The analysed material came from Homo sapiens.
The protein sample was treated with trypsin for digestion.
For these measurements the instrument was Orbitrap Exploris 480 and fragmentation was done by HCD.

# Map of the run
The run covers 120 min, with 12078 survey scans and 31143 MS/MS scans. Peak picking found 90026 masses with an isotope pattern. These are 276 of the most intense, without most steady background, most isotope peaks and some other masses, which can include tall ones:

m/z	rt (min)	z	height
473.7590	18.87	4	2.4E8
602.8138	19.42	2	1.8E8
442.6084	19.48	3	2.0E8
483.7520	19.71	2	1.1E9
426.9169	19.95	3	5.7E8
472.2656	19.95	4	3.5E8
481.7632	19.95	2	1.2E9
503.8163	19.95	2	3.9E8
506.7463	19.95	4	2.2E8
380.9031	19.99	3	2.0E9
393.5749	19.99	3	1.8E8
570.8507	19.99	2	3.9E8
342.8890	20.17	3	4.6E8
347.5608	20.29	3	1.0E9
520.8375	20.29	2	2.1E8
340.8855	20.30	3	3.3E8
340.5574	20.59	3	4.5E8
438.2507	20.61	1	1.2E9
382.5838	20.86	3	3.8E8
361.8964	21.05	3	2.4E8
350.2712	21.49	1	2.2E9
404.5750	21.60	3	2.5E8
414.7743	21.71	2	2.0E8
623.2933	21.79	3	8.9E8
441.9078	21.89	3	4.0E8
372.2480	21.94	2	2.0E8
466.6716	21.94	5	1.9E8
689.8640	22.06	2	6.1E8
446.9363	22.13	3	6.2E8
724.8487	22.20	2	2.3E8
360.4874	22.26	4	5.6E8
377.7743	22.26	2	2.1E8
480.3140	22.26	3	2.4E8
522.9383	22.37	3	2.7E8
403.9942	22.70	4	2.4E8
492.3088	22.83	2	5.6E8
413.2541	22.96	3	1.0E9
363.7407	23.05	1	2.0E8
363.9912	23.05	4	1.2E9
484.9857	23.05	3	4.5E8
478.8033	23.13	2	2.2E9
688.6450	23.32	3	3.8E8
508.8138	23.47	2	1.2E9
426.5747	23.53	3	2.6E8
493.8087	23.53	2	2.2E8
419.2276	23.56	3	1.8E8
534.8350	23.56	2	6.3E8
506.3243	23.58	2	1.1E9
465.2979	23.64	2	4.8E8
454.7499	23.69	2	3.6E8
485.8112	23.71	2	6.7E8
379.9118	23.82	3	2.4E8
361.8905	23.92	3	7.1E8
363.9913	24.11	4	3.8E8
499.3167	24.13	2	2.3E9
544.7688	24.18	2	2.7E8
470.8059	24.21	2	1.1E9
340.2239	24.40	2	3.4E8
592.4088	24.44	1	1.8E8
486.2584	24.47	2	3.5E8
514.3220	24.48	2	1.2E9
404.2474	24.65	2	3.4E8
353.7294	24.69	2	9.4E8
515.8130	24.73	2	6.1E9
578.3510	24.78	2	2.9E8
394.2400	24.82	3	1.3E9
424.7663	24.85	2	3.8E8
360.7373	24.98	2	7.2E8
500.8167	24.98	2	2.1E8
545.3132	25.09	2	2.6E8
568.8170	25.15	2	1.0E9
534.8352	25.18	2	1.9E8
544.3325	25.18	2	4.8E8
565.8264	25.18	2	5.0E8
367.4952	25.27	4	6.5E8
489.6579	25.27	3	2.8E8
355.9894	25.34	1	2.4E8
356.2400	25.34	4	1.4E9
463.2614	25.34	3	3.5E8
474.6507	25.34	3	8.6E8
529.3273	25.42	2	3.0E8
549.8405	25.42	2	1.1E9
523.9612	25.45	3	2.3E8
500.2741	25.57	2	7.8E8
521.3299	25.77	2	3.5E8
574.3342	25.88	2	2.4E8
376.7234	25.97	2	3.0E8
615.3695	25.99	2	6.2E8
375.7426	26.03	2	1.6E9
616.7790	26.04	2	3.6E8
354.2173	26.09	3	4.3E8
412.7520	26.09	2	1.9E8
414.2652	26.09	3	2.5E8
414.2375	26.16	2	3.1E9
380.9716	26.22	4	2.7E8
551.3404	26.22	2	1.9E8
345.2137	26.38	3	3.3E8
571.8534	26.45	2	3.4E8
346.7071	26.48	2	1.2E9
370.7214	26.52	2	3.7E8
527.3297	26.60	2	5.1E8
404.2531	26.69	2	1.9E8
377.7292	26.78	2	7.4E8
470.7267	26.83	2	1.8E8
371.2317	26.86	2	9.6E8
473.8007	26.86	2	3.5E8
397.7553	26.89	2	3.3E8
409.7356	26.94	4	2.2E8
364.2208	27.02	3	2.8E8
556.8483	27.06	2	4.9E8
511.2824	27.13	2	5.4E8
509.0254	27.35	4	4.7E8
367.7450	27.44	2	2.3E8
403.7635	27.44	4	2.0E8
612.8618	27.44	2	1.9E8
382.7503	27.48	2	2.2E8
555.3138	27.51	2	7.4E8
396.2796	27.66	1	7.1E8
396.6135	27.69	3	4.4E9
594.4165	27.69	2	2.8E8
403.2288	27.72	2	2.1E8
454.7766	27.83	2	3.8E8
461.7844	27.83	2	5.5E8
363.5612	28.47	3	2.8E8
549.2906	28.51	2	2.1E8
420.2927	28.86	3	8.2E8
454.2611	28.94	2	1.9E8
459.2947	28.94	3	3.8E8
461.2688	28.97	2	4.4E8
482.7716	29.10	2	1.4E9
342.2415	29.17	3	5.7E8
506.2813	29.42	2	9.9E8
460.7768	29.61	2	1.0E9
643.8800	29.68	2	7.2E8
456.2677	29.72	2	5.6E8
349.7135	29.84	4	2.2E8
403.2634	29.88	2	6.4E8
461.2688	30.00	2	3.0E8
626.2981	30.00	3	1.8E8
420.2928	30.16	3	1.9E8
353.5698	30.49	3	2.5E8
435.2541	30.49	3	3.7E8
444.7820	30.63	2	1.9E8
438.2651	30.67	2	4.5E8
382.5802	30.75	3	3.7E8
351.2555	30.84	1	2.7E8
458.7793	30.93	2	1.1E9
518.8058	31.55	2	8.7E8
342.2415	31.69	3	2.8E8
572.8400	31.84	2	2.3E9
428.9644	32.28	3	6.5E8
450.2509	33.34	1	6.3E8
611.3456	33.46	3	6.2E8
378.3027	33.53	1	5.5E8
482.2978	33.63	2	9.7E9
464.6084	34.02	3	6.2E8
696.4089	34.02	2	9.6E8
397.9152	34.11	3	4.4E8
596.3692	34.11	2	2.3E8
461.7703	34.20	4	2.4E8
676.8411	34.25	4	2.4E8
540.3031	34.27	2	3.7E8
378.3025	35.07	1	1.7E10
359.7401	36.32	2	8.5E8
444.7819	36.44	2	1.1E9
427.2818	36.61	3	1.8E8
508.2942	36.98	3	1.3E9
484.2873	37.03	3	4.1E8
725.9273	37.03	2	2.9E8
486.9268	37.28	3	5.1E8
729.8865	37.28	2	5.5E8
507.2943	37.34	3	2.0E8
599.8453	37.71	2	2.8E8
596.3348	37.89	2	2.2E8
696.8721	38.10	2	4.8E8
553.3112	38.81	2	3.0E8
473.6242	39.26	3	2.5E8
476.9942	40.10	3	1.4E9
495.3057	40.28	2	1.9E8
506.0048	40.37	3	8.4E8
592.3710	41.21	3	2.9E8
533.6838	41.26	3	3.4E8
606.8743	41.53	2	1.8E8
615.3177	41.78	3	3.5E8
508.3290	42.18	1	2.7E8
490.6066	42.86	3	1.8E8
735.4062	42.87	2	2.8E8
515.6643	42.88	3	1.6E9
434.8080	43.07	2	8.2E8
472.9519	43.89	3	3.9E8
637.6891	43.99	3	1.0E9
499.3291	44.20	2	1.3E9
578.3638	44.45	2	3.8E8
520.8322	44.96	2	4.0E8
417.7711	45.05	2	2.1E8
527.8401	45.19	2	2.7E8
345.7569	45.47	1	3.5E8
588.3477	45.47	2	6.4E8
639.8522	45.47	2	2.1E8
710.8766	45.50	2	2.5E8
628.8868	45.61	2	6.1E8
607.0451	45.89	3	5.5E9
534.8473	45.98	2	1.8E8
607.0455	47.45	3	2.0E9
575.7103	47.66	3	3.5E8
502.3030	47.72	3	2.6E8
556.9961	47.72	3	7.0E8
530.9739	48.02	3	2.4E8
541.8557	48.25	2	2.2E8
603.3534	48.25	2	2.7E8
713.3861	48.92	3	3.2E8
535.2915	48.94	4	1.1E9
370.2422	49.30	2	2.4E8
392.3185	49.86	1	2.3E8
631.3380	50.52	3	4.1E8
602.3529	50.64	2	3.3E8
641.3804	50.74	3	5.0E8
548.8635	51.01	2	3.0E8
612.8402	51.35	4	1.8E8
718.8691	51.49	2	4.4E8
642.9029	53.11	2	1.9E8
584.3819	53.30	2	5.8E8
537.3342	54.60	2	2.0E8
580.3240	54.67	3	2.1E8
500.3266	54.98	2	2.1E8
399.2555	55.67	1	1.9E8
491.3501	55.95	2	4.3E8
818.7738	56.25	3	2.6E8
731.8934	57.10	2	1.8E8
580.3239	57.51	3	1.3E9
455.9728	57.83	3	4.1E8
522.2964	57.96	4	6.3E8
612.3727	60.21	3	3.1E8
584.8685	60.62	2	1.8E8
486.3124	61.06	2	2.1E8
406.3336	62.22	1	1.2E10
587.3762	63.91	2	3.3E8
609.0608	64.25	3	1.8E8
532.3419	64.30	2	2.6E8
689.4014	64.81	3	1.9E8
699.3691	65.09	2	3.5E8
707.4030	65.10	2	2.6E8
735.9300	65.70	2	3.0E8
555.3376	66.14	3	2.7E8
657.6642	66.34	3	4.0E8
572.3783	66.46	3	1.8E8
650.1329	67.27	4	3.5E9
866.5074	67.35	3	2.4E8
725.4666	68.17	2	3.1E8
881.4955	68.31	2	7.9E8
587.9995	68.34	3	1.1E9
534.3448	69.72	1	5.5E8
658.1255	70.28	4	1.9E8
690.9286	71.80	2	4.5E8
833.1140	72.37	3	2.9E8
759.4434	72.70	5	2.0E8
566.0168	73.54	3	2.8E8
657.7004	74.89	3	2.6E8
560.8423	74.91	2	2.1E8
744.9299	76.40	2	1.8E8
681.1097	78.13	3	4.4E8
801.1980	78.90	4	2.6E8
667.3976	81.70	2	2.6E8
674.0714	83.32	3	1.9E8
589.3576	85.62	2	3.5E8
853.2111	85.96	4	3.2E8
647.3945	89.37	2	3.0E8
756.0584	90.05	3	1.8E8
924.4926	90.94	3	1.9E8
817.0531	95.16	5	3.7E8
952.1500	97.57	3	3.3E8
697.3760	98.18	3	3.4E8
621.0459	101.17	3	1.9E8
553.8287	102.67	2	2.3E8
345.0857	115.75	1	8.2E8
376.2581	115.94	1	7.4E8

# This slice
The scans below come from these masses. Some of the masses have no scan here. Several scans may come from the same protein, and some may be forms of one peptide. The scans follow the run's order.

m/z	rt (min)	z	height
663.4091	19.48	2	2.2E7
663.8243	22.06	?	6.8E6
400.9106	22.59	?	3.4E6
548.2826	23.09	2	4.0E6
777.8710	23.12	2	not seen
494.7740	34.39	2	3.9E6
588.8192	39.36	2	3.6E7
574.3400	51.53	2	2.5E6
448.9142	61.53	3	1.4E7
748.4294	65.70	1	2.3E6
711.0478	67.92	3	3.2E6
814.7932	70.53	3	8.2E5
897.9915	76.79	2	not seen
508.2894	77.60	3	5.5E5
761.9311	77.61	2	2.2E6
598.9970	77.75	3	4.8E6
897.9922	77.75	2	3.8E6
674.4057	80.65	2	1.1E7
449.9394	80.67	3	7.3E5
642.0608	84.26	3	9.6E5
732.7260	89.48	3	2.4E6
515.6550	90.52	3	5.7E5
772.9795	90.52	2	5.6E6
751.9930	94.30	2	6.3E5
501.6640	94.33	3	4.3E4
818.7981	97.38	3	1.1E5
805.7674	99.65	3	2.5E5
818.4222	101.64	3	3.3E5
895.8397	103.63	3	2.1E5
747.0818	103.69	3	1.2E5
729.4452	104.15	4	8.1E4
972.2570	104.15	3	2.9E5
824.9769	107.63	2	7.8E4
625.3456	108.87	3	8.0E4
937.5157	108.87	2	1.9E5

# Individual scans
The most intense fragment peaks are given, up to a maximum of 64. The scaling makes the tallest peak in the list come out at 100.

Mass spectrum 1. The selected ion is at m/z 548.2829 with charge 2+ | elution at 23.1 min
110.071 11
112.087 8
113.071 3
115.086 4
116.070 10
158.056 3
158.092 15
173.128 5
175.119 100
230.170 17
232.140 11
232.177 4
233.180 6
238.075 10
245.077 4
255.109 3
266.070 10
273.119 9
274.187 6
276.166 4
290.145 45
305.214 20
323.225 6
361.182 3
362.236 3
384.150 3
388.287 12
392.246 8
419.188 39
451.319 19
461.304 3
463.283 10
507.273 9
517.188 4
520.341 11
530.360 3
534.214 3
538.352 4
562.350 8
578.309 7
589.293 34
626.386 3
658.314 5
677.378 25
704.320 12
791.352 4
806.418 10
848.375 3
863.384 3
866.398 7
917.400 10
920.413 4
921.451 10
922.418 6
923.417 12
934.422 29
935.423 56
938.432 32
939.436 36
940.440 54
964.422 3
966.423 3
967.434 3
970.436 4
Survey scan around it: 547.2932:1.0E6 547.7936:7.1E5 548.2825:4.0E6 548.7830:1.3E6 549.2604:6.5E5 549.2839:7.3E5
Candidate sequences:
1) (tmtpro)-SAVDEDR, probability 0.99
Source protein: Cullin-2 (CUL2, Q13617)
Ions assigned:
| m/z | ion |
|---|---|
| 175.119 | y1 |
| 290.145 | y2 |
| 419.188 | y3 |
| 534.214 | y4 |
| 704.320 | y6 |
| 392.246 | b1 |
| 463.283 | b2 |
| 562.350 | b3 |
| 677.378 | b4 |
| 806.418 | b5 |
| 921.451 | b6 |
| 158.092 | y1-NH3 |
| 273.119 | y2-NH3 |
| 517.188 | y4-NH3 |
| 112.087 | Imm-R-NH3 |
| 305.214 | whole tag |

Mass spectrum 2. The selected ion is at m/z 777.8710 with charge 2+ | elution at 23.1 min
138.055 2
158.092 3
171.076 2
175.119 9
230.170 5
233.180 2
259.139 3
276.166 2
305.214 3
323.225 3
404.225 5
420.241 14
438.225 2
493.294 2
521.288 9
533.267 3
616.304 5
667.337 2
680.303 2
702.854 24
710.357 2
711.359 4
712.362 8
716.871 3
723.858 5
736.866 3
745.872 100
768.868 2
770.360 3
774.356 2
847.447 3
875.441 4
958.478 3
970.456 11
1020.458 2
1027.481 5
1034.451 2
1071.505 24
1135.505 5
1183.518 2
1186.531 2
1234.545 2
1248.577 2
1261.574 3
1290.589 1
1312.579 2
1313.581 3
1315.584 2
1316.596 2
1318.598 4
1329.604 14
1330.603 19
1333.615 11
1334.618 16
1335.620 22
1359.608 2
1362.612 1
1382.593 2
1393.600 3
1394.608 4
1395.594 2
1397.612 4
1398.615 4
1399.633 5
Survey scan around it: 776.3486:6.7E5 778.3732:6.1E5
Candidate sequences:
1) (tmtpro)-DTPQEM(ox)EQTR, probability 0.99
Source protein: Cullin-2 (CUL2, Q13617)
Ions assigned:
| m/z | ion |
|---|---|
| 175.119 | y1 |
| 276.166 | y2 |
| 404.225 | y3 |
| 533.267 | y4 |
| 680.303 | y5 |
| 1034.451 | y8 |
| 1135.505 | y9 |
| 420.241 | b1 |
| 521.288 | b2 |
| 875.441 | b5 |
| 158.092 | y1-NH3 |
| 259.139 | y2-NH3 |
| 616.304 | y5-CH4SO |
| 970.456 | y8-CH4SO |
| 1071.505 | y9-CH4SO |
| 958.478 | b6-CH4SO |
| 1261.574 | b8-H2O |
| 1362.612 | b9-H2O |
| 493.294 | a2 |
| 847.447 | a5 |
| 745.872 | precursor-CH4SO++ |
| 768.868 | precursor-H2O++ |
| 305.214 | whole tag |

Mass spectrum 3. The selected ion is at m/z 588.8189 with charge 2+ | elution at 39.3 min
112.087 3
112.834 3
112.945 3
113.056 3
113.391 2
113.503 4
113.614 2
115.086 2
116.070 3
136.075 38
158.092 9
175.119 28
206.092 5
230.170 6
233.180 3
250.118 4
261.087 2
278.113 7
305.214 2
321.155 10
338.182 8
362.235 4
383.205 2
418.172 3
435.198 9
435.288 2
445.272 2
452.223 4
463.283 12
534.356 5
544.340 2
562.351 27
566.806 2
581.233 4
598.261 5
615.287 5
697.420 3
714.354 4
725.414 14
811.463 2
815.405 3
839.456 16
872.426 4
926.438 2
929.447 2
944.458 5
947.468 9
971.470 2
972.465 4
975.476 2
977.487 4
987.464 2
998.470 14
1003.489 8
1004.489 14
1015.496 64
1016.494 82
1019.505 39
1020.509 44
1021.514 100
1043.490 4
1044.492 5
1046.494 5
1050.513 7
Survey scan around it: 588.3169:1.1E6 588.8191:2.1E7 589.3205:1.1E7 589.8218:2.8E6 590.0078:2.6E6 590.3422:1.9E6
Candidate sequences:
1) (tmtpro)-GTVYNYR, probability 0.99
Source protein: Complement C5 (C5, P01031)
Ions assigned:
| m/z | ion |
|---|---|
| 175.119 | y1 |
| 338.182 | y2 |
| 452.223 | y3 |
| 615.287 | y4 |
| 714.354 | y5 |
| 815.405 | y6 |
| 362.235 | b1 |
| 463.283 | b2 |
| 562.351 | b3 |
| 725.414 | b4 |
| 839.456 | b5 |
| 158.092 | y1-NH3 |
| 321.155 | y2-NH3 |
| 435.198 | y3-NH3 |
| 598.261 | y4-NH3 |
| 445.272 | b2-H2O |
| 544.340 | b3-H2O |
| 435.288 | a2 |
| 534.356 | a3 |
| 697.420 | a4 |
| 811.463 | a5 |
| 112.087 | Imm-R-NH3 |
| 136.075 | Imm-Y |
| 305.214 | whole tag |

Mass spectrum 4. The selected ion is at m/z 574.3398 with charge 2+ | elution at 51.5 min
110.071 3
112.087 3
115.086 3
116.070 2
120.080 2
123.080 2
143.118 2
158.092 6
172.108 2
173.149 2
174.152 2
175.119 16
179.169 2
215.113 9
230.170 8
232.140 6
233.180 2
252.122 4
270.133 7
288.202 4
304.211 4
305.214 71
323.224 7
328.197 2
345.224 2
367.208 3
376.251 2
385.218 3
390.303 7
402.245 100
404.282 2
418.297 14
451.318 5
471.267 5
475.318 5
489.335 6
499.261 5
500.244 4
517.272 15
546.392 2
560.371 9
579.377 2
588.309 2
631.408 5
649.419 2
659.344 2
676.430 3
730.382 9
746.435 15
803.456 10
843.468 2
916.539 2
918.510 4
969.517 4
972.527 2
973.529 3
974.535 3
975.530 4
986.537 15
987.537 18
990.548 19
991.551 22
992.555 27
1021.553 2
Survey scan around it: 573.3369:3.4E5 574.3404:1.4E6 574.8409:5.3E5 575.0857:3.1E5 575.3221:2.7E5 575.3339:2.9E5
Candidate sequences:
1) (tmtpro)-IAAAN(deam)GIGR, probability 0.99
Source protein: Phosphoglucomutase-1 (PGM1, P36871)
Ions assigned:
| m/z | ion |
|---|---|
| 175.119 | y1 |
| 232.140 | y2 |
| 345.224 | y3 |
| 402.245 | y4 |
| 517.272 | y5 |
| 588.309 | y6 |
| 659.344 | y7 |
| 730.382 | y8 |
| 418.297 | b1 |
| 489.335 | b2 |
| 560.371 | b3 |
| 631.408 | b4 |
| 746.435 | b5 |
| 803.456 | b6 |
| 916.539 | b7 |
| 158.092 | y1-NH3 |
| 215.113 | y2-NH3 |
| 328.197 | y3-NH3 |
| 385.218 | y4-NH3 |
| 500.244 | y5-NH3 |
| 390.303 | a1 |
| 112.087 | Imm-R-NH3 |
| 305.214 | whole tag |

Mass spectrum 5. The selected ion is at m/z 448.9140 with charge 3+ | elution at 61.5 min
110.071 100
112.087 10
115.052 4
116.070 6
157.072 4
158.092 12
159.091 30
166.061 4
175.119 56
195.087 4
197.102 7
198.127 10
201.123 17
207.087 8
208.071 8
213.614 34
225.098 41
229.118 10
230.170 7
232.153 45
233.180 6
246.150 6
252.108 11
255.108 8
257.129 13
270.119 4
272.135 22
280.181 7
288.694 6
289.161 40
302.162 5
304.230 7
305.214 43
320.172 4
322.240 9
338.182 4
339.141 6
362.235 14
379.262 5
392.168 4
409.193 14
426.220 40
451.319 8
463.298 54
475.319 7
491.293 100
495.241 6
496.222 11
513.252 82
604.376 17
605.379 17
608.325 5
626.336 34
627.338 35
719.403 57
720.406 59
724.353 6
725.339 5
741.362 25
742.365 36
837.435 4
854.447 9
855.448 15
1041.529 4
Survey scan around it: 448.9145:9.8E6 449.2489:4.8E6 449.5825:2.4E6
Candidate sequences:
1) (tmtpro)-WLDLSHNR, probability 0.99
Source protein: Insulin-like growth factor-binding protein complex acid labile subunit (IGFALS, P35858)
Ions assigned:
| m/z | ion |
|---|---|
| 175.119 | y1 |
| 289.161 | y2 |
| 426.220 | y3 |
| 213.614 | y3++ |
| 513.252 | y4 |
| 257.129 | y4++ |
| 626.336 | y5 |
| 741.362 | y6 |
| 854.447 | y7 |
| 491.293 | b1 |
| 604.376 | b2 |
| 719.403 | b3 |
| 158.092 | y1-NH3 |
| 272.135 | y2-NH3 |
| 409.193 | y3-NH3 |
| 495.241 | y4-H2O |
| 496.222 | y4-NH3 |
| 608.325 | y5-H2O |
| 463.298 | a1 |
| 197.102 | int. SH-CO |
| 201.123 | int. LS |
| 207.087 | int. SH-H2O |
| 225.098 | int. SH |
| 229.118 | int. LD |
| 252.108 | int. HN |
| 320.172 | int. LSH-H2O |
| 338.182 | int. LSH |
| 339.141 | int. SHN |
| 110.071 | Imm-H |
| 112.087 | Imm-R-NH3 |
| 159.091 | Imm-W |
| 305.214 | whole tag |

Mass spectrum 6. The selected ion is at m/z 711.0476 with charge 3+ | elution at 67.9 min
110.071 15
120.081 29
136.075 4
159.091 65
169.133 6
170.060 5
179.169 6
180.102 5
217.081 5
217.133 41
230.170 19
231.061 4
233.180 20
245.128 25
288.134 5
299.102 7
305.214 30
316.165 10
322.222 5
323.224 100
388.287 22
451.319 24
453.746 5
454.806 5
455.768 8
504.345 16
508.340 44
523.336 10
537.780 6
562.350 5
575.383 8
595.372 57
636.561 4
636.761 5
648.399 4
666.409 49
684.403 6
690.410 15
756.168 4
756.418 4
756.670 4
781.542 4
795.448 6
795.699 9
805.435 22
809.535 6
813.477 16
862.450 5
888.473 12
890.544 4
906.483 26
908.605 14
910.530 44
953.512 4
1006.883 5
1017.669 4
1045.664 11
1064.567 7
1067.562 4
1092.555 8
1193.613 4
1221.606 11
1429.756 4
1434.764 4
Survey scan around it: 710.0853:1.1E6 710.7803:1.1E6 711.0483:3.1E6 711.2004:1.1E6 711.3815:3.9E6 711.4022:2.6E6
Candidate sequences:
1) K(tmtpro)AADDTWEPFASGK(tmtpro), probability 0.98
Source protein: Transthyretin (TTR, P02766)
Ions assigned:
| m/z | ion |
|---|---|
| 451.319 | y1 |
| 508.340 | y2 |
| 595.372 | y3 |
| 666.409 | y4 |
| 813.477 | y5 |
| 910.530 | y6 |
| 455.768 | y6++ |
| 504.345 | b2 |
| 575.383 | b3 |
| 690.410 | b4 |
| 805.435 | b5 |
| 906.483 | b6 |
| 453.746 | b6++ |
| 1092.555 | b7 |
| 1221.606 | b8 |
| 648.399 | y4-H2O |
| 888.473 | b6-H2O |
| 537.780 | b7-H2O++ |
| 1064.567 | a7 |
| 1193.613 | a8 |
| 217.081 | int. DT |
| 217.133 | int. PF-CO |
| 231.061 | int. DD |
| 245.128 | int. PF |
| 288.134 | int. TW |
| 316.165 | int. PFA |
| 120.081 | Imm-F |
| 159.091 | Imm-W |
| 305.214 | whole tag |

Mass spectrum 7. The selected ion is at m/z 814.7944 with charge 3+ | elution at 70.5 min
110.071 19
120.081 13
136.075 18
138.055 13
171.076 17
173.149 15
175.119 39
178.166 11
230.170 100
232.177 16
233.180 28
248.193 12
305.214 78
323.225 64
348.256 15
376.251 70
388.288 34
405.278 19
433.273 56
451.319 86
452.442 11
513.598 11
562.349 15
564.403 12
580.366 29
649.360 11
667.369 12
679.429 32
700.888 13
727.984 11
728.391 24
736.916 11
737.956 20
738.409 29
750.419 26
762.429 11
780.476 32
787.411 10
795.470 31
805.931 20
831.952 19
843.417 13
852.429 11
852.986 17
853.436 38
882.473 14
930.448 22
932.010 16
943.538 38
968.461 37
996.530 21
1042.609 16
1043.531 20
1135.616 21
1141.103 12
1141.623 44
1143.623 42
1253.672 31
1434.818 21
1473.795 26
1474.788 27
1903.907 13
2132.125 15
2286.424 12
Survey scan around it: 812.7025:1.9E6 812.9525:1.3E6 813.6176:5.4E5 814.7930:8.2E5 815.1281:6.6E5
Candidate sequences:
1) (tmtpro)-QFSAN(deam)DK(tmtpro)VYTVEK(tmtpro), probability 0.99
Source protein: Phosphoglucomutase-1 (PGM1, P36871)
Ions assigned:
| m/z | ion |
|---|---|
| 451.319 | y1 |
| 580.366 | y2 |
| 679.429 | y3 |
| 780.476 | y4 |
| 943.538 | y5 |
| 1042.609 | y6 |
| 737.956 | y7++ |
| 795.470 | y8++ |
| 852.986 | y9++ |
| 433.273 | b1 |
| 667.369 | b3 |
| 738.409 | b4 |
| 853.436 | b5 |
| 968.461 | b6 |
| 700.888 | b7++ |
| 750.419 | b8++ |
| 831.952 | b9++ |
| 882.473 | b10++ |
| 932.010 | b11++ |
| 996.530 | b12++ |
| 562.349 | y2-H2O |
| 649.360 | b3-H2O |
| 405.278 | a1 |
| 762.429 | int. N(deam)DK(tmtpro)V |
| 120.081 | Imm-F |
| 136.075 | Imm-Y |
| 305.214 | whole tag |

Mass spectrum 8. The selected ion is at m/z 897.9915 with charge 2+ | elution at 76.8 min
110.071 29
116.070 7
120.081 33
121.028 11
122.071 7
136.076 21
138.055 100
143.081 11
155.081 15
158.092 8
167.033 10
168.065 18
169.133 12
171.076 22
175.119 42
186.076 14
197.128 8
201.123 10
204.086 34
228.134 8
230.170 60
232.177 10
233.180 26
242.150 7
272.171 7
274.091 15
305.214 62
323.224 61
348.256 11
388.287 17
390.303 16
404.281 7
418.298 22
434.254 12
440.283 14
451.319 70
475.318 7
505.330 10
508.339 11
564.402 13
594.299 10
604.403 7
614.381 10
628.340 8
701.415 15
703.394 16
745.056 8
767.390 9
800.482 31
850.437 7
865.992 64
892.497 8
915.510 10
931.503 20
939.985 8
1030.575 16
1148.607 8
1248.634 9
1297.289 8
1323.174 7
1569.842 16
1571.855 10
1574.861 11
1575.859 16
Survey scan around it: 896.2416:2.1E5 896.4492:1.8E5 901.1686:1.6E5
Candidate sequences:
1) (tmtpro)-LSM(ox)DIDVSYK(tmtpro), probability 0.99
Source protein: Complement C5 (C5, P01031)
Ions assigned:
| m/z | ion |
|---|---|
| 451.319 | y1 |
| 614.381 | y2 |
| 701.415 | y3 |
| 800.482 | y4 |
| 915.510 | y5 |
| 418.298 | b1 |
| 505.330 | b2 |
| 767.390 | b4 |
| 703.394 | b4-CH4SO |
| 931.503 | b6-CH4SO |
| 1030.575 | b7-CH4SO |
| 390.303 | a1 |
| 865.992 | precursor-CH4SO++ |
| 136.076 | Imm-Y |
| 305.214 | whole tag |

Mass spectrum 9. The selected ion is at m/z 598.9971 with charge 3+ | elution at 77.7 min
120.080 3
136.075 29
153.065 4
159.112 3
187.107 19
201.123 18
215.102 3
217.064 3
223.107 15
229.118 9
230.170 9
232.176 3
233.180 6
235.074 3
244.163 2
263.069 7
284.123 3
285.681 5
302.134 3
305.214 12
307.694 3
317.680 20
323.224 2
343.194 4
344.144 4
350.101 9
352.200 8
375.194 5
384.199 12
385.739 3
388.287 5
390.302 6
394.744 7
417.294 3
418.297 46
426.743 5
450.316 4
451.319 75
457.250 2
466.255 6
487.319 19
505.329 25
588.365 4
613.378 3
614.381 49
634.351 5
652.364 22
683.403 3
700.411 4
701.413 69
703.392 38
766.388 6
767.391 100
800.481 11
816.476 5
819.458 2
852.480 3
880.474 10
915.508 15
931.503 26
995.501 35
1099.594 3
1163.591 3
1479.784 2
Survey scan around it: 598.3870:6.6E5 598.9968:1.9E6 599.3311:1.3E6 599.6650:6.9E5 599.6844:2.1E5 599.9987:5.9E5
The same neutral mass as scan 8, in a different charge state. Shared peaks include that scan's b1, b2, b4, y1, y2, y3, y4 and y5.
Candidate sequences:
1) (tmtpro)-LSM(ox)DIDVSYK(tmtpro), probability 0.99
Source protein: Complement C5 (C5, P01031)
Ions assigned:
| m/z | ion |
|---|---|
| 451.319 | y1 |
| 614.381 | y2 |
| 307.694 | y2++ |
| 701.413 | y3 |
| 800.481 | y4 |
| 915.508 | y5 |
| 418.297 | b1 |
| 505.329 | b2 |
| 652.364 | b3 |
| 767.391 | b4 |
| 880.474 | b5 |
| 995.501 | b6 |
| 683.403 | y3-H2O |
| 487.319 | b2-H2O |
| 588.365 | b3-CH4SO |
| 634.351 | b3-H2O |
| 703.392 | b4-CH4SO |
| 816.476 | b5-CH4SO |
| 931.503 | b6-CH4SO |
| 1163.591 | b8-H2O |
| 390.302 | a1 |
| 852.480 | a5 |
| 159.112 | int. VS-CO |
| 187.107 | int. VS |
| 201.123 | int. DI-CO |
| 215.102 | int. DV |
| 217.064 | int. SM(ox)-H2O |
| 229.118 | int. DI |
| 235.074 | int. SM(ox) |
| 263.069 | int. M(ox)D |
| 284.123 | int. DVS-H2O |
| 302.134 | int. DVS |
| 344.144 | int. DID |
| 350.101 | int. SM(ox)D |
| 136.075 | Imm-Y |
| 305.214 | whole tag |

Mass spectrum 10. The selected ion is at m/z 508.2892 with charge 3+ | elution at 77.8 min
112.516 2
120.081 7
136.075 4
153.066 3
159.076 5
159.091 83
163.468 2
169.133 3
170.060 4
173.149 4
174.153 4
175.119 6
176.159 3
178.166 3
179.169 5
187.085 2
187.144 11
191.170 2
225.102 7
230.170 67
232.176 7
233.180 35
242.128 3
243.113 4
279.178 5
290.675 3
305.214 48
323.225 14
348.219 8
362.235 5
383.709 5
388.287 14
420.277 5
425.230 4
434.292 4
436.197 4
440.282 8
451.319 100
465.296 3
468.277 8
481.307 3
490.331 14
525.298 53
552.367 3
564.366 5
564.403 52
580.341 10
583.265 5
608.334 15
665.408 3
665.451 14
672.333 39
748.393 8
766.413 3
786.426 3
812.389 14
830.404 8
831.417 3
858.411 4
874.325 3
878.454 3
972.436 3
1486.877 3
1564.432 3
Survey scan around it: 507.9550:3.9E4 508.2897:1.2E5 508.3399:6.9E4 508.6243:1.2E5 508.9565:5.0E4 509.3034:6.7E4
Candidate sequences:
1) (tmtpro)-YGM(ox)WTIK(tmtpro), probability 0.90
Source protein: Complement C5 (C5, P01031)
Ions assigned:
| m/z | ion |
|---|---|
| 451.319 | y1 |
| 564.403 | y2 |
| 665.451 | y3 |
| 468.277 | b1 |
| 525.298 | b2 |
| 672.333 | b3 |
| 858.411 | b4 |
| 434.292 | y1-NH3 |
| 608.334 | b3-CH4SO |
| 440.282 | a1 |
| 136.075 | Imm-Y |
| 159.091 | Imm-W |
| 305.214 | whole tag |

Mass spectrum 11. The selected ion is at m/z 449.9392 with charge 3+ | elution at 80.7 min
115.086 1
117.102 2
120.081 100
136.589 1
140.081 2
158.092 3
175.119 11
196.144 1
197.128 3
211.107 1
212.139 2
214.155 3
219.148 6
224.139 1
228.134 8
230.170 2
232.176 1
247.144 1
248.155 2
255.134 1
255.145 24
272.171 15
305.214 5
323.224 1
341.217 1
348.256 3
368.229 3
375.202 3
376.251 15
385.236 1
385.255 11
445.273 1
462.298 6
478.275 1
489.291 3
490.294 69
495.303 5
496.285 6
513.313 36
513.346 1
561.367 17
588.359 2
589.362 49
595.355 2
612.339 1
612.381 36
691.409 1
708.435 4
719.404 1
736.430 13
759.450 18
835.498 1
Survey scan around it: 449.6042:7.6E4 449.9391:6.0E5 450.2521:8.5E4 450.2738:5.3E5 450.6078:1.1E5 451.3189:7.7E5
Candidate sequences:
1) (tmtpro)-ANVFVQLPR, probability 0.99
Source protein: Insulin-like growth factor-binding protein complex acid labile subunit (IGFALS, P35858)
Ions assigned:
| m/z | ion |
|---|---|
| 175.119 | y1 |
| 272.171 | y2 |
| 136.589 | y2++ |
| 385.255 | y3 |
| 513.313 | y4 |
| 612.381 | y5 |
| 759.450 | y6 |
| 376.251 | b1 |
| 490.294 | b2 |
| 589.362 | b3 |
| 736.430 | b4 |
| 835.498 | b5 |
| 158.092 | y1-NH3 |
| 255.145 | y2-NH3 |
| 368.229 | y3-NH3 |
| 495.303 | y4-H2O |
| 496.285 | y4-NH3 |
| 595.355 | y5-NH3 |
| 478.275 | y8-NH3++ |
| 719.404 | b4-NH3 |
| 348.256 | a1 |
| 462.298 | a2 |
| 561.367 | a3 |
| 708.435 | a4 |
| 219.148 | int. VF-CO |
| 228.134 | int. VQ |
| 247.144 | int. VF |
| 341.217 | int. VQL |
| 375.202 | int. FVQ |
| 120.081 | Imm-F |
| 305.214 | whole tag |

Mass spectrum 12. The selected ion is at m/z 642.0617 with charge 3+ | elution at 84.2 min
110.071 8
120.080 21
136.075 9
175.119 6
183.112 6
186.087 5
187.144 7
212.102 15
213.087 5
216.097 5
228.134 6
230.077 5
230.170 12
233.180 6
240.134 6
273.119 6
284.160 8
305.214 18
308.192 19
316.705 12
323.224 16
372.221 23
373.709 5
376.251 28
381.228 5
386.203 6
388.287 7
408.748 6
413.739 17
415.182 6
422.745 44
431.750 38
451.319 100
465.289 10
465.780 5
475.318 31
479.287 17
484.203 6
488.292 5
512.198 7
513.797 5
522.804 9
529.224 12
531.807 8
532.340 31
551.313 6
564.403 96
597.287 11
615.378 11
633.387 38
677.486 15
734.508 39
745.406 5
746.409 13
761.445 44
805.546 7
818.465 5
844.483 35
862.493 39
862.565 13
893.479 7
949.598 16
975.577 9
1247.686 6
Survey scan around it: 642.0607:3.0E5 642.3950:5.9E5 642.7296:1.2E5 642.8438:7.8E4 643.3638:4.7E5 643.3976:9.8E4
Candidate sequences:
1) (tmtpro)-AVGTQTLSGAGLLK(tmtpro), probability 0.99
Source protein: Sorting nexin-1 (SNX1, Q13596)
Ions assigned:
| m/z | ion |
|---|---|
| 451.319 | y1 |
| 564.403 | y2 |
| 677.486 | y3 |
| 734.508 | y4 |
| 805.546 | y5 |
| 862.565 | y6 |
| 949.598 | y7 |
| 376.251 | b1 |
| 475.318 | b2 |
| 532.340 | b3 |
| 633.387 | b4 |
| 761.445 | b5 |
| 862.493 | b6 |
| 975.577 | b7 |
| 1247.686 | b11 |
| 615.378 | b4-H2O |
| 844.483 | b6-H2O |
| 186.087 | int. GAG |
| 216.097 | int. SGA |
| 273.119 | int. SGAG |
| 386.203 | int. VGTQ |
| 305.214 | whole tag |

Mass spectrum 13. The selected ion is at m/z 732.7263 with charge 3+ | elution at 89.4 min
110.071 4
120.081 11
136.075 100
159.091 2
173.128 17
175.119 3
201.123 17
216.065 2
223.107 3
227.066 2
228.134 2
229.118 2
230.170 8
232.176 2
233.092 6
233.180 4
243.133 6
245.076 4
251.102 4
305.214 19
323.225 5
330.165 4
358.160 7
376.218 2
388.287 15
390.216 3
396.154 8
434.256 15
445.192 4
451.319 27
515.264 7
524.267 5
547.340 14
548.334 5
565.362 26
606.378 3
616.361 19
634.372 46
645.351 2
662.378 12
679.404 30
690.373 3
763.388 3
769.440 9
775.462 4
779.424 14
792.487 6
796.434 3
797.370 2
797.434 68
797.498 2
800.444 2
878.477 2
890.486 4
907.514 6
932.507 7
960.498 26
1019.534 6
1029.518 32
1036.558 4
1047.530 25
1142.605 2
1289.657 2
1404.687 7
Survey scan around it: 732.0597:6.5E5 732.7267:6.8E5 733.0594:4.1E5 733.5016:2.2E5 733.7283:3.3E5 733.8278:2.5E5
Candidate sequences:
1) (tmtpro)-ELSYYSLEDLNNK(tmtpro), probability 0.99
Source protein: Complement C5 (C5, P01031)
Ions assigned:
| m/z | ion |
|---|---|
| 451.319 | y1 |
| 565.362 | y2 |
| 679.404 | y3 |
| 792.487 | y4 |
| 907.514 | y5 |
| 1036.558 | y6 |
| 434.256 | b1 |
| 547.340 | b2 |
| 634.372 | b3 |
| 797.434 | b4 |
| 960.498 | b5 |
| 1047.530 | b6 |
| 1289.657 | b8 |
| 1404.687 | b9 |
| 548.334 | y2-NH3 |
| 662.378 | y3-NH3 |
| 775.462 | y4-NH3 |
| 890.486 | y5-NH3 |
| 1019.534 | y6-NH3 |
| 616.361 | b3-H2O |
| 779.424 | b4-H2O |
| 1029.518 | b6-H2O |
| 1142.605 | b7-H2O |
| 606.378 | a3 |
| 769.440 | a4 |
| 932.507 | a5 |
| 173.128 | int. LS-CO |
| 201.123 | int. LS |
| 223.107 | int. SY-CO |
| 227.066 | int. ED-H2O |
| 228.134 | int. LN |
| 229.118 | int. DL |
| 233.092 | int. SY-H2O |
| 243.133 | int. LE |
| 245.076 | int. ED |
| 251.102 | int. SY |
| 330.165 | int. SLE |
| 358.160 | int. LED |
| 445.192 | int. SLED |
| 136.075 | Imm-Y |
| 305.214 | whole tag |

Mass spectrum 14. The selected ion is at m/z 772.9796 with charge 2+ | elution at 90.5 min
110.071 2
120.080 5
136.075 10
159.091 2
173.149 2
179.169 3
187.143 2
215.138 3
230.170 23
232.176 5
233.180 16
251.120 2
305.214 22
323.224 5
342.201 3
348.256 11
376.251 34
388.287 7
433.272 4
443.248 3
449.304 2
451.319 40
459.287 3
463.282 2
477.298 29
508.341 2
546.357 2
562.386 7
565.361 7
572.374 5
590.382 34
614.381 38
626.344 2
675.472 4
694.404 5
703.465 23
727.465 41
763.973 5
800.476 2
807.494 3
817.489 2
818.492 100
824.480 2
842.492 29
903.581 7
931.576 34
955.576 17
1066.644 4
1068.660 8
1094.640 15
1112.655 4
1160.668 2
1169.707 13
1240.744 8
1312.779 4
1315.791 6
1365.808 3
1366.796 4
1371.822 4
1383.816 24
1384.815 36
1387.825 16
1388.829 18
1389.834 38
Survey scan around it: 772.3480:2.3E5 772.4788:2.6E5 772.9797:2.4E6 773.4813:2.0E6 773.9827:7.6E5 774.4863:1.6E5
Candidate sequences:
1) (tmtpro)-ATLLDIYK(tmtpro), probability 0.99
Source protein: Complement C5 (C5, P01031)
Ions assigned:
| m/z | ion |
|---|---|
| 451.319 | y1 |
| 614.381 | y2 |
| 727.465 | y3 |
| 842.492 | y4 |
| 955.576 | y5 |
| 1068.660 | y6 |
| 1169.707 | y7 |
| 376.251 | b1 |
| 477.298 | b2 |
| 590.382 | b3 |
| 703.465 | b4 |
| 818.492 | b5 |
| 931.576 | b6 |
| 1094.640 | b7 |
| 824.480 | y4-H2O |
| 459.287 | b2-H2O |
| 572.374 | b3-H2O |
| 800.476 | b5-H2O |
| 348.256 | a1 |
| 449.304 | a2 |
| 562.386 | a3 |
| 675.472 | a4 |
| 903.581 | a6 |
| 1066.644 | a7 |
| 763.973 | precursor-H2O++ |
| 187.143 | int. TL-CO |
| 215.138 | int. TL |
| 342.201 | int. LLD |
| 443.248 | int. TLLD |
| 136.075 | Imm-Y |
| 305.214 | whole tag |

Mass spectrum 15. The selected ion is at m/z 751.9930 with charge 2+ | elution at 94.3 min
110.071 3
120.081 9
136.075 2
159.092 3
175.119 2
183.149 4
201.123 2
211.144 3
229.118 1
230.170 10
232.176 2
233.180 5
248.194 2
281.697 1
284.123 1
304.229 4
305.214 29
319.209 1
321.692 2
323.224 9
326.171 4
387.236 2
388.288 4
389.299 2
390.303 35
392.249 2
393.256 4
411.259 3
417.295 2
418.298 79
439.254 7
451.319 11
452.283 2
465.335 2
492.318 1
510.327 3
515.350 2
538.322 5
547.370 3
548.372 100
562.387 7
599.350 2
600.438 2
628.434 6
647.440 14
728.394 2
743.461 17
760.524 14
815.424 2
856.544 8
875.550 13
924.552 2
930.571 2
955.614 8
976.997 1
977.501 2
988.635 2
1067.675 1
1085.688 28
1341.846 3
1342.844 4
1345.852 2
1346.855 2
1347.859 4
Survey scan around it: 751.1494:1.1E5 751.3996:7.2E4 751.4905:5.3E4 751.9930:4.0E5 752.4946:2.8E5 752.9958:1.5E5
Candidate sequences:
1) (tmtpro)-IPLDLVPK(tmtpro), probability 0.99
Source protein: Complement C5 (C5, P01031)
Ions assigned:
| m/z | ion |
|---|---|
| 451.319 | y1 |
| 548.372 | y2 |
| 647.440 | y3 |
| 760.524 | y4 |
| 875.550 | y5 |
| 988.635 | y6 |
| 1085.688 | y7 |
| 418.298 | b1 |
| 515.350 | b2 |
| 628.434 | b3 |
| 743.461 | b4 |
| 856.544 | b5 |
| 955.614 | b6 |
| 1067.675 | y7-H2O |
| 390.303 | a1 |
| 600.438 | a3 |
| 183.149 | int. PL-CO |
| 201.123 | int. LD-CO |
| 211.144 | int. PL |
| 229.118 | int. LD |
| 326.171 | int. PLD |
| 439.254 | int. PLDL |
| 538.322 | int. PLDLV |
| 305.214 | whole tag |

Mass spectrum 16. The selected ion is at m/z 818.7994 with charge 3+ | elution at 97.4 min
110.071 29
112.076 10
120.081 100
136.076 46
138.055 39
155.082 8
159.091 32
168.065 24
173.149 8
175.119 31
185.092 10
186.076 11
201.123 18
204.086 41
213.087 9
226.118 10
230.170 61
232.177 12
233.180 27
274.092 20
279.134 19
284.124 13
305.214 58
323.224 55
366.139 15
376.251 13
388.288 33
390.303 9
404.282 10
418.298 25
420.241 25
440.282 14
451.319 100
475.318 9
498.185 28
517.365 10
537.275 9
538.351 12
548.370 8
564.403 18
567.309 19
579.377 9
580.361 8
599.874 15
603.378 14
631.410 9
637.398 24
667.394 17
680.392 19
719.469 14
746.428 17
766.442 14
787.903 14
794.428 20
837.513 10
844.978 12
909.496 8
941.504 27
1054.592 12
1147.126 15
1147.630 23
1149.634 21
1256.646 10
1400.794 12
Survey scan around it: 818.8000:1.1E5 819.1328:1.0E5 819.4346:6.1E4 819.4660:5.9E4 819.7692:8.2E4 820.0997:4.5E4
Candidate sequences:
1) (tmtpro)-DFINFISDK(tmtpro)EWK(tmtpro), probability 0.99
Source protein: Thioredoxin-related transmembrane protein 1 (TMX1, Q9H3N1)
Ions assigned:
| m/z | ion |
|---|---|
| 451.319 | y1 |
| 637.398 | y2 |
| 766.442 | y3 |
| 599.874 | y4++ |
| 1400.794 | y6 |
| 420.241 | b1 |
| 567.309 | b2 |
| 680.392 | b3 |
| 794.428 | b4 |
| 941.504 | b5 |
| 1054.592 | b6 |
| 1256.646 | b8 |
| 844.978 | b9++ |
| 909.496 | b10++ |
| 120.081 | Imm-F |
| 159.091 | Imm-W |
| 305.214 | whole tag |

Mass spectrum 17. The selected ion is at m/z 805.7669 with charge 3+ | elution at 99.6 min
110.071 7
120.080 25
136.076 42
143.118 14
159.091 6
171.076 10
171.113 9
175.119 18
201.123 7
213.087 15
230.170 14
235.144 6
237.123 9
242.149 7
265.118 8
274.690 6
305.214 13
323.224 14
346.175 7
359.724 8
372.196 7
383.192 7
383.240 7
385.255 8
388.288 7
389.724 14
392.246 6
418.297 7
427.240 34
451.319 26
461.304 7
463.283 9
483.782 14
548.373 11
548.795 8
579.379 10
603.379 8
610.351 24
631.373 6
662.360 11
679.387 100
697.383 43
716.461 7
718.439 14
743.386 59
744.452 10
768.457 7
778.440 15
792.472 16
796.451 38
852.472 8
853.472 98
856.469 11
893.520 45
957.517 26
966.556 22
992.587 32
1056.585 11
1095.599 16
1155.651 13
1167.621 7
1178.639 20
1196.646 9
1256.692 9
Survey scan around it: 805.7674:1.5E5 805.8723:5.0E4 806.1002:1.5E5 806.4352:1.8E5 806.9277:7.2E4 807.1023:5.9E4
Candidate sequences:
1) (tmtpro)-SAFSVGLETYVTIPNM(ox)PIR, probability 0.99
Source protein: Adiponectin (ADIPOQ, Q15848)
Ions assigned:
| m/z | ion |
|---|---|
| 175.119 | y1 |
| 385.255 | y3 |
| 743.386 | y6 |
| 372.196 | y6++ |
| 856.469 | y7 |
| 957.517 | y8 |
| 1056.585 | y9 |
| 392.246 | b1 |
| 463.283 | b2 |
| 610.351 | b3 |
| 697.383 | b4 |
| 796.451 | b5 |
| 853.472 | b6 |
| 966.556 | b7 |
| 1095.599 | b8 |
| 1196.646 | b9 |
| 679.387 | y6-CH4SO |
| 792.472 | y7-CH4SO |
| 893.520 | y8-CH4SO |
| 992.587 | y9-CH4SO |
| 1155.651 | y10-CH4SO |
| 1256.692 | y11-CH4SO |
| 778.440 | b5-H2O |
| 1178.639 | b9-H2O |
| 768.457 | a5 |
| 143.118 | int. GL-CO |
| 171.113 | int. GL |
| 201.123 | int. VT |
| 237.123 | int. TY-CO |
| 265.118 | int. TY |
| 120.080 | Imm-F |
| 136.076 | Imm-Y |
| 305.214 | whole tag |

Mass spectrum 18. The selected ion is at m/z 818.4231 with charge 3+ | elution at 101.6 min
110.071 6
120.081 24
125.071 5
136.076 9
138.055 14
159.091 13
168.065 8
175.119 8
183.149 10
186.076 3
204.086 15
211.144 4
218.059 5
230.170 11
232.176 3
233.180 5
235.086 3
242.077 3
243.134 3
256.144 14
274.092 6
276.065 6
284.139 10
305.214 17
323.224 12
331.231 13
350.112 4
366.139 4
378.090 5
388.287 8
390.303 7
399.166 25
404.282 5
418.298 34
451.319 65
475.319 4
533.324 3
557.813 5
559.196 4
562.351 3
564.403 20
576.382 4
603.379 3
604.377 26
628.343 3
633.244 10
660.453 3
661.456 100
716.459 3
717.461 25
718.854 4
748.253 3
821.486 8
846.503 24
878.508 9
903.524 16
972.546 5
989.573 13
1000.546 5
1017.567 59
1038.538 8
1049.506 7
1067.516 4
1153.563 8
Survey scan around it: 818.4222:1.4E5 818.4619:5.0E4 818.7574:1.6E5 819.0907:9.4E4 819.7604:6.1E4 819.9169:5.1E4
Candidate sequences:
1) (tmtpro)-LWLEGNPWDC(cam)GC(cam)PLK(tmtpro), probability 0.99
Source protein: Insulin-like growth factor-binding protein complex acid labile subunit (IGFALS, P35858)
Ions assigned:
| m/z | ion |
|---|---|
| 451.319 | y1 |
| 564.403 | y2 |
| 661.456 | y3 |
| 331.231 | y3++ |
| 821.486 | y4 |
| 878.508 | y5 |
| 1038.538 | y6 |
| 1153.563 | y7 |
| 718.854 | y9++ |
| 418.298 | b1 |
| 604.377 | b2 |
| 717.461 | b3 |
| 846.503 | b4 |
| 903.524 | b5 |
| 1017.567 | b6 |
| 1000.546 | b6-NH3 |
| 390.303 | a1 |
| 576.382 | a2 |
| 989.573 | a6 |
| 183.149 | int. PL-CO |
| 211.144 | int. PL |
| 218.059 | int. C(cam)G |
| 243.134 | int. LE |
| 256.144 | int. PW-CO |
| 276.065 | int. DC(cam) |
| 284.139 | int. PW |
| 378.090 | int. C(cam)GC(cam) |
| 399.166 | int. PWD |
| 559.196 | int. PWDC(cam) |
| 159.091 | Imm-W |
| 305.214 | whole tag |

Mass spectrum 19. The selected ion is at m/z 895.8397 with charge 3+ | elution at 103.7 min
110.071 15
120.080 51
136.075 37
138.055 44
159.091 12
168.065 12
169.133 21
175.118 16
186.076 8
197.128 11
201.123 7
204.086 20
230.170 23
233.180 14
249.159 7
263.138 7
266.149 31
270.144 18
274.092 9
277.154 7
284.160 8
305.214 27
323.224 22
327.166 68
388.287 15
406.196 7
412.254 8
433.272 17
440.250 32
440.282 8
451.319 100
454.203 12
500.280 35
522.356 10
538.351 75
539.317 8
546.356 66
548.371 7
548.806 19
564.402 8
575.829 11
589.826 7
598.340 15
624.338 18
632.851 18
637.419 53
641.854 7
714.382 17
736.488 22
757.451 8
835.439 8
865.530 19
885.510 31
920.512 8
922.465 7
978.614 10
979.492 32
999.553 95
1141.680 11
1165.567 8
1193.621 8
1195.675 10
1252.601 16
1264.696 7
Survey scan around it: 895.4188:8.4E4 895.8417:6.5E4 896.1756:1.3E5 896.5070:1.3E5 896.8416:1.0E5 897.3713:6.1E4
Candidate sequences:
1) (tmtpro)-QLPGGQNPVSYVYLEVVSK(tmtpro), probability 0.99
Source protein: Complement C5 (C5, P01031)
Ions assigned:
| m/z | ion |
|---|---|
| 451.319 | y1 |
| 538.351 | y2 |
| 637.419 | y3 |
| 736.488 | y4 |
| 865.530 | y5 |
| 978.614 | y6 |
| 1141.680 | y7 |
| 433.272 | b1 |
| 546.356 | b2 |
| 757.451 | b5 |
| 885.510 | b6 |
| 999.553 | b7 |
| 1195.675 | b9 |
| 1264.696 | b10-H2O |
| 169.133 | int. PV-CO |
| 197.128 | int. PV |
| 249.159 | int. YL-CO |
| 263.138 | int. YV |
| 266.149 | int. PVS-H2O |
| 277.154 | int. YL |
| 284.160 | int. PVS |
| 406.196 | int. YLE |
| 454.203 | int. PGGQN |
| 136.075 | Imm-Y |
| 305.214 | whole tag |

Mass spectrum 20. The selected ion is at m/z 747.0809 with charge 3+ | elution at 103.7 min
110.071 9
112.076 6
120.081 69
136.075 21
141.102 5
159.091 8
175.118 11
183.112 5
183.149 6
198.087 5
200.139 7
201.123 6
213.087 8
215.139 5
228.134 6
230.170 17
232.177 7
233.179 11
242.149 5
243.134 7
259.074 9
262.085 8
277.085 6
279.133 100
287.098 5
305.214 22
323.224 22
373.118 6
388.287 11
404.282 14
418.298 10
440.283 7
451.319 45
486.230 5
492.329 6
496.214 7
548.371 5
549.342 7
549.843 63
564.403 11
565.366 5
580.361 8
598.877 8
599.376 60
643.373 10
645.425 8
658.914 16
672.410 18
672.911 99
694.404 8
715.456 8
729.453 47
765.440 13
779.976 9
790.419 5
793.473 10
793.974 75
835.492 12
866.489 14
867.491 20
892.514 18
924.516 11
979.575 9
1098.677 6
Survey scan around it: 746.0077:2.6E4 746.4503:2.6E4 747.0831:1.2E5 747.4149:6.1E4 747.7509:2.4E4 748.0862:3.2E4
Candidate sequences:
1) (tmtpro)-VFK(tmtpro)DVFLEM(ox)NIPY, probability 0.99
Source protein: Complement C5 (C5, P01031)
Ions assigned:
| m/z | ion |
|---|---|
| 279.133 | y2 |
| 404.282 | b1 |
| 492.329 | b3++ |
| 1098.677 | b4 |
| 549.843 | b4++ |
| 599.376 | b5++ |
| 672.911 | b6++ |
| 729.453 | b7++ |
| 793.974 | b8++ |
| 867.491 | b9++ |
| 924.516 | b10++ |
| 200.139 | int. NI-CO |
| 215.139 | int. LE-CO |
| 228.134 | int. NI |
| 243.134 | int. LE |
| 259.074 | int. EM(ox)-H2O |
| 262.085 | int. M(ox)N |
| 277.085 | int. EM(ox) |
| 120.081 | Imm-F |
| 136.075 | Imm-Y |
| 305.214 | whole tag |

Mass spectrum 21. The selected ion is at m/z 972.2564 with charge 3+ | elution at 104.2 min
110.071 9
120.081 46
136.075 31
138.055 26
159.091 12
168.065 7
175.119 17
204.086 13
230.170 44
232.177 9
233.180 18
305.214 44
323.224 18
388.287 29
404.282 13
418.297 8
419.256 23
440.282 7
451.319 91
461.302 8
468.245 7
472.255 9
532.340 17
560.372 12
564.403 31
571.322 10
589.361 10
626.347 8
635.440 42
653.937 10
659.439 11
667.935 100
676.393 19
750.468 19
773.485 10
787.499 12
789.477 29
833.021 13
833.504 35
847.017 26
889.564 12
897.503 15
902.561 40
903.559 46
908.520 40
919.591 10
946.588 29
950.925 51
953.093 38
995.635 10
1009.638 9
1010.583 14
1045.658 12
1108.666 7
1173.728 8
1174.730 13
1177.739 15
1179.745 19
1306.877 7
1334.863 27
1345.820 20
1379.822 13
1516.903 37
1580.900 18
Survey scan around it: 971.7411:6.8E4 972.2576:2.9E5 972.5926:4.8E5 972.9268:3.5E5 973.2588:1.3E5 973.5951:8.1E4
Candidate sequences:
1) (tmtpro)-NLGSLLK(tmtpro)PGGFLVIM(ox)DALK(tmtpro), probability 0.99
Source protein: Nicotinamide N-methyltransferase (NNMT, P40261)
Ions assigned:
| m/z | ion |
|---|---|
| 451.319 | y1 |
| 564.403 | y2 |
| 635.440 | y3 |
| 750.468 | y4 |
| 897.503 | y5 |
| 1010.583 | y6 |
| 1580.900 | y12 |
| 419.256 | b1 |
| 532.340 | b2 |
| 589.361 | b3 |
| 676.393 | b4 |
| 789.477 | b5 |
| 902.561 | b6 |
| 1334.863 | b7 |
| 667.935 | b7++ |
| 773.485 | b10++ |
| 847.017 | b11++ |
| 903.559 | b12++ |
| 953.093 | b13++ |
| 1009.638 | b14++ |
| 833.504 | y5-CH4SO |
| 946.588 | y6-CH4SO |
| 1045.658 | y7-CH4SO |
| 1516.903 | y12-CH4SO |
| 950.925 | precursor-CH4SO+++ |
| 472.255 | int. PGGFL |
| 571.322 | int. PGGFLV |
| 120.081 | Imm-F |
| 305.214 | whole tag |

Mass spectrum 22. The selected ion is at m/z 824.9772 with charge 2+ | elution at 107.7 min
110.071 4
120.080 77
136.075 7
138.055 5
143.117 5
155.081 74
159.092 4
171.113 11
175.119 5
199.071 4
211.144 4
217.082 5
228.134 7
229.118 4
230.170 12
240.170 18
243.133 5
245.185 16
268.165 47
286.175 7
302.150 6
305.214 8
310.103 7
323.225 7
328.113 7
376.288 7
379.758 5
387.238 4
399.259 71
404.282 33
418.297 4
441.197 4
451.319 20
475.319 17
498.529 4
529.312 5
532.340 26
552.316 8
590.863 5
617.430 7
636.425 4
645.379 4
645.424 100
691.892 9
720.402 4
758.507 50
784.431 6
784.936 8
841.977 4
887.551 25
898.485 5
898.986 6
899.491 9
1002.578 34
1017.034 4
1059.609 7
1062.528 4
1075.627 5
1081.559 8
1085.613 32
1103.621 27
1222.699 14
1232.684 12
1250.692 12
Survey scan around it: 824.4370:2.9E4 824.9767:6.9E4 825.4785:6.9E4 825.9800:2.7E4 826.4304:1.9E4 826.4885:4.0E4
Candidate sequences:
1) (tmtpro)-VAGLLEDTFPGLL, probability 0.99
Source protein: Insulin-like growth factor-binding protein complex acid labile subunit (IGFALS, P35858)
Ions assigned:
| m/z | ion |
|---|---|
| 245.185 | y2 |
| 399.259 | y4 |
| 404.282 | b1 |
| 475.319 | b2 |
| 532.340 | b3 |
| 645.424 | b4 |
| 758.507 | b5 |
| 887.551 | b6 |
| 1002.578 | b7 |
| 1103.621 | b8 |
| 1250.692 | b9 |
| 1085.613 | b8-H2O |
| 1232.684 | b9-H2O |
| 376.288 | a1 |
| 617.430 | a4 |
| 1075.627 | a8 |
| 1222.699 | a9 |
| 143.117 | int. GL-CO |
| 155.081 | int. PG |
| 171.113 | int. GL |
| 199.071 | int. DT-H2O |
| 217.082 | int. DT |
| 243.133 | int. LE |
| 268.165 | int. PGL |
| 302.150 | int. FPG |
| 120.080 | Imm-F |
| 305.214 | whole tag |

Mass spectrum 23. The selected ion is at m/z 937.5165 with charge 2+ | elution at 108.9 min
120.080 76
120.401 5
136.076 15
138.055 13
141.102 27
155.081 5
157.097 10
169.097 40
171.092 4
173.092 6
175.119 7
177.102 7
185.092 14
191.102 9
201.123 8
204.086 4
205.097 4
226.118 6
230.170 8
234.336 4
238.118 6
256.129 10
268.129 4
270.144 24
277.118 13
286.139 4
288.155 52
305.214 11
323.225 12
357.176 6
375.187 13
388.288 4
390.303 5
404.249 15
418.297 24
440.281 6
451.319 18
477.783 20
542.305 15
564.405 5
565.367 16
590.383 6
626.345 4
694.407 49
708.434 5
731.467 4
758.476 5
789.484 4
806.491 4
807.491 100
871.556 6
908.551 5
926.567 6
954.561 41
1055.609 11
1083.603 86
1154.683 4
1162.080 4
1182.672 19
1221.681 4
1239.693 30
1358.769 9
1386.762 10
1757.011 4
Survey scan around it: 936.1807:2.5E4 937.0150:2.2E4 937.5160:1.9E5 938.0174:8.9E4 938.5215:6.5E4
Candidate sequences:
1) (tmtpro)-IFELFEVGFLSPAT, probability 0.99
Source protein: Complement C5 (C5, P01031)
Ions assigned:
| m/z | ion |
|---|---|
| 191.102 | y2 |
| 288.155 | y3 |
| 375.187 | y4 |
| 418.297 | b1 |
| 565.367 | b2 |
| 694.407 | b3 |
| 807.491 | b4 |
| 954.561 | b5 |
| 1083.603 | b6 |
| 1182.672 | b7 |
| 1239.693 | b8 |
| 1386.762 | b9 |
| 173.092 | y2-H2O |
| 270.144 | y3-H2O |
| 357.176 | y4-H2O |
| 789.484 | b4-H2O |
| 1221.681 | b8-H2O |
| 390.303 | a1 |
| 926.567 | a5 |
| 1055.609 | a6 |
| 1154.683 | a7 |
| 1358.769 | a9 |
| 141.102 | int. PA-CO |
| 157.097 | int. VG |
| 169.097 | int. PA |
| 177.102 | int. GF-CO |
| 185.092 | int. SP |
| 201.123 | int. LS |
| 205.097 | int. GF |
| 238.118 | int. SPA-H2O |
| 256.129 | int. SPA |
| 268.129 | int. EVG-H2O |
| 277.118 | int. FE |
| 286.139 | int. EVG |
| 120.080 | Imm-F |
| 305.214 | whole tag |

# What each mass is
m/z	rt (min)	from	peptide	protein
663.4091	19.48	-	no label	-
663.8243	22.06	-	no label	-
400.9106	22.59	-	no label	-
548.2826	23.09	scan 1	(tmtpro)-SAVDEDR	CUL2
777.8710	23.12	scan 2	(tmtpro)-DTPQEM(ox)EQTR	CUL2
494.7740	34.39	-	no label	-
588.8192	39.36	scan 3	(tmtpro)-GTVYNYR	C5
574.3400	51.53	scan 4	(tmtpro)-IAAAN(deam)GIGR	PGM1
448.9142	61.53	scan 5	(tmtpro)-WLDLSHNR	IGFALS
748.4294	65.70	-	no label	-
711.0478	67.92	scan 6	K(tmtpro)AADDTWEPFASGK(tmtpro)	TTR
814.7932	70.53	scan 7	(tmtpro)-QFSAN(deam)DK(tmtpro)VYTVEK(tmtpro)	PGM1
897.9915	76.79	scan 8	(tmtpro)-LSM(ox)DIDVSYK(tmtpro)	C5
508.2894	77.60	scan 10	(tmtpro)-YGM(ox)WTIK(tmtpro)	C5
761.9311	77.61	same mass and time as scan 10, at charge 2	(tmtpro)-YGM(ox)WTIK(tmtpro)	C5
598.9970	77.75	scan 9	(tmtpro)-LSM(ox)DIDVSYK(tmtpro)	C5
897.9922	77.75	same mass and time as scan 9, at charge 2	(tmtpro)-LSM(ox)DIDVSYK(tmtpro)	C5
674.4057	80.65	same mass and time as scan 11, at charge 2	(tmtpro)-ANVFVQLPR	IGFALS
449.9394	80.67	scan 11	(tmtpro)-ANVFVQLPR	IGFALS
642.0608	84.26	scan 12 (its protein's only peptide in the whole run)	(tmtpro)-AVGTQTLSGAGLLK(tmtpro)	SNX1 (rests on one peptide)
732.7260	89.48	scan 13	(tmtpro)-ELSYYSLEDLNNK(tmtpro)	C5
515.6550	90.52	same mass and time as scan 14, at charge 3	(tmtpro)-ATLLDIYK(tmtpro)	C5
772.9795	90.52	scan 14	(tmtpro)-ATLLDIYK(tmtpro)	C5
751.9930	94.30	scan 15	(tmtpro)-IPLDLVPK(tmtpro)	C5
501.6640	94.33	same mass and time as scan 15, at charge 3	(tmtpro)-IPLDLVPK(tmtpro)	C5
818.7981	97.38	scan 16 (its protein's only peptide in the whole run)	(tmtpro)-DFINFISDK(tmtpro)EWK(tmtpro)	TMX1 (rests on one peptide)
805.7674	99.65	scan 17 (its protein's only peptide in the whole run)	(tmtpro)-SAFSVGLETYVTIPNM(ox)PIR	ADIPOQ (rests on one peptide)
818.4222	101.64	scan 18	(tmtpro)-LWLEGNPWDC(cam)GC(cam)PLK(tmtpro)	IGFALS
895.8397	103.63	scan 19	(tmtpro)-QLPGGQNPVSYVYLEVVSK(tmtpro)	C5
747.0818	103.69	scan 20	(tmtpro)-VFK(tmtpro)DVFLEM(ox)NIPY	C5
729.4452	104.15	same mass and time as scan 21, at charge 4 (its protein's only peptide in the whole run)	(tmtpro)-NLGSLLK(tmtpro)PGGFLVIM(ox)DALK(tmtpro)	NNMT (rests on one peptide)
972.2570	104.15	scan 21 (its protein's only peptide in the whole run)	(tmtpro)-NLGSLLK(tmtpro)PGGFLVIM(ox)DALK(tmtpro)	NNMT (rests on one peptide)
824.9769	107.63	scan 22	(tmtpro)-VAGLLEDTFPGLL	IGFALS
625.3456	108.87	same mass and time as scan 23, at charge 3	(tmtpro)-IFELFEVGFLSPAT	C5
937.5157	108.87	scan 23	(tmtpro)-IFELFEVGFLSPAT	C5

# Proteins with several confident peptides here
- Scans 1 and 2: 2 peptides of Cullin-2 (CUL2, Q13617). These scans cover residues 660-676 of its 745 residues.
- Scans 3, 8, 9, 10, 13, 14, 15, 19, 20 and 23: 9 peptides of Complement C5 (C5, P01031). These scans cover residues 91-109, 196-202, 309-321, 819-831, 843-849, 963-970, 1309-1318, 1479-1492 and 1579-1586 of its 1676 residues.
- Scans 4 and 7: 2 peptides of Phosphoglucomutase-1 (PGM1, P36871). These scans cover residues 77-85 and 458-470 of its 562 residues.
- Scans 5, 11, 18 and 22: 4 peptides of Insulin-like growth factor-binding protein complex acid labile subunit (IGFALS, P35858). These scans cover residues 235-243, 270-290 and 531-545 of its 605 residues.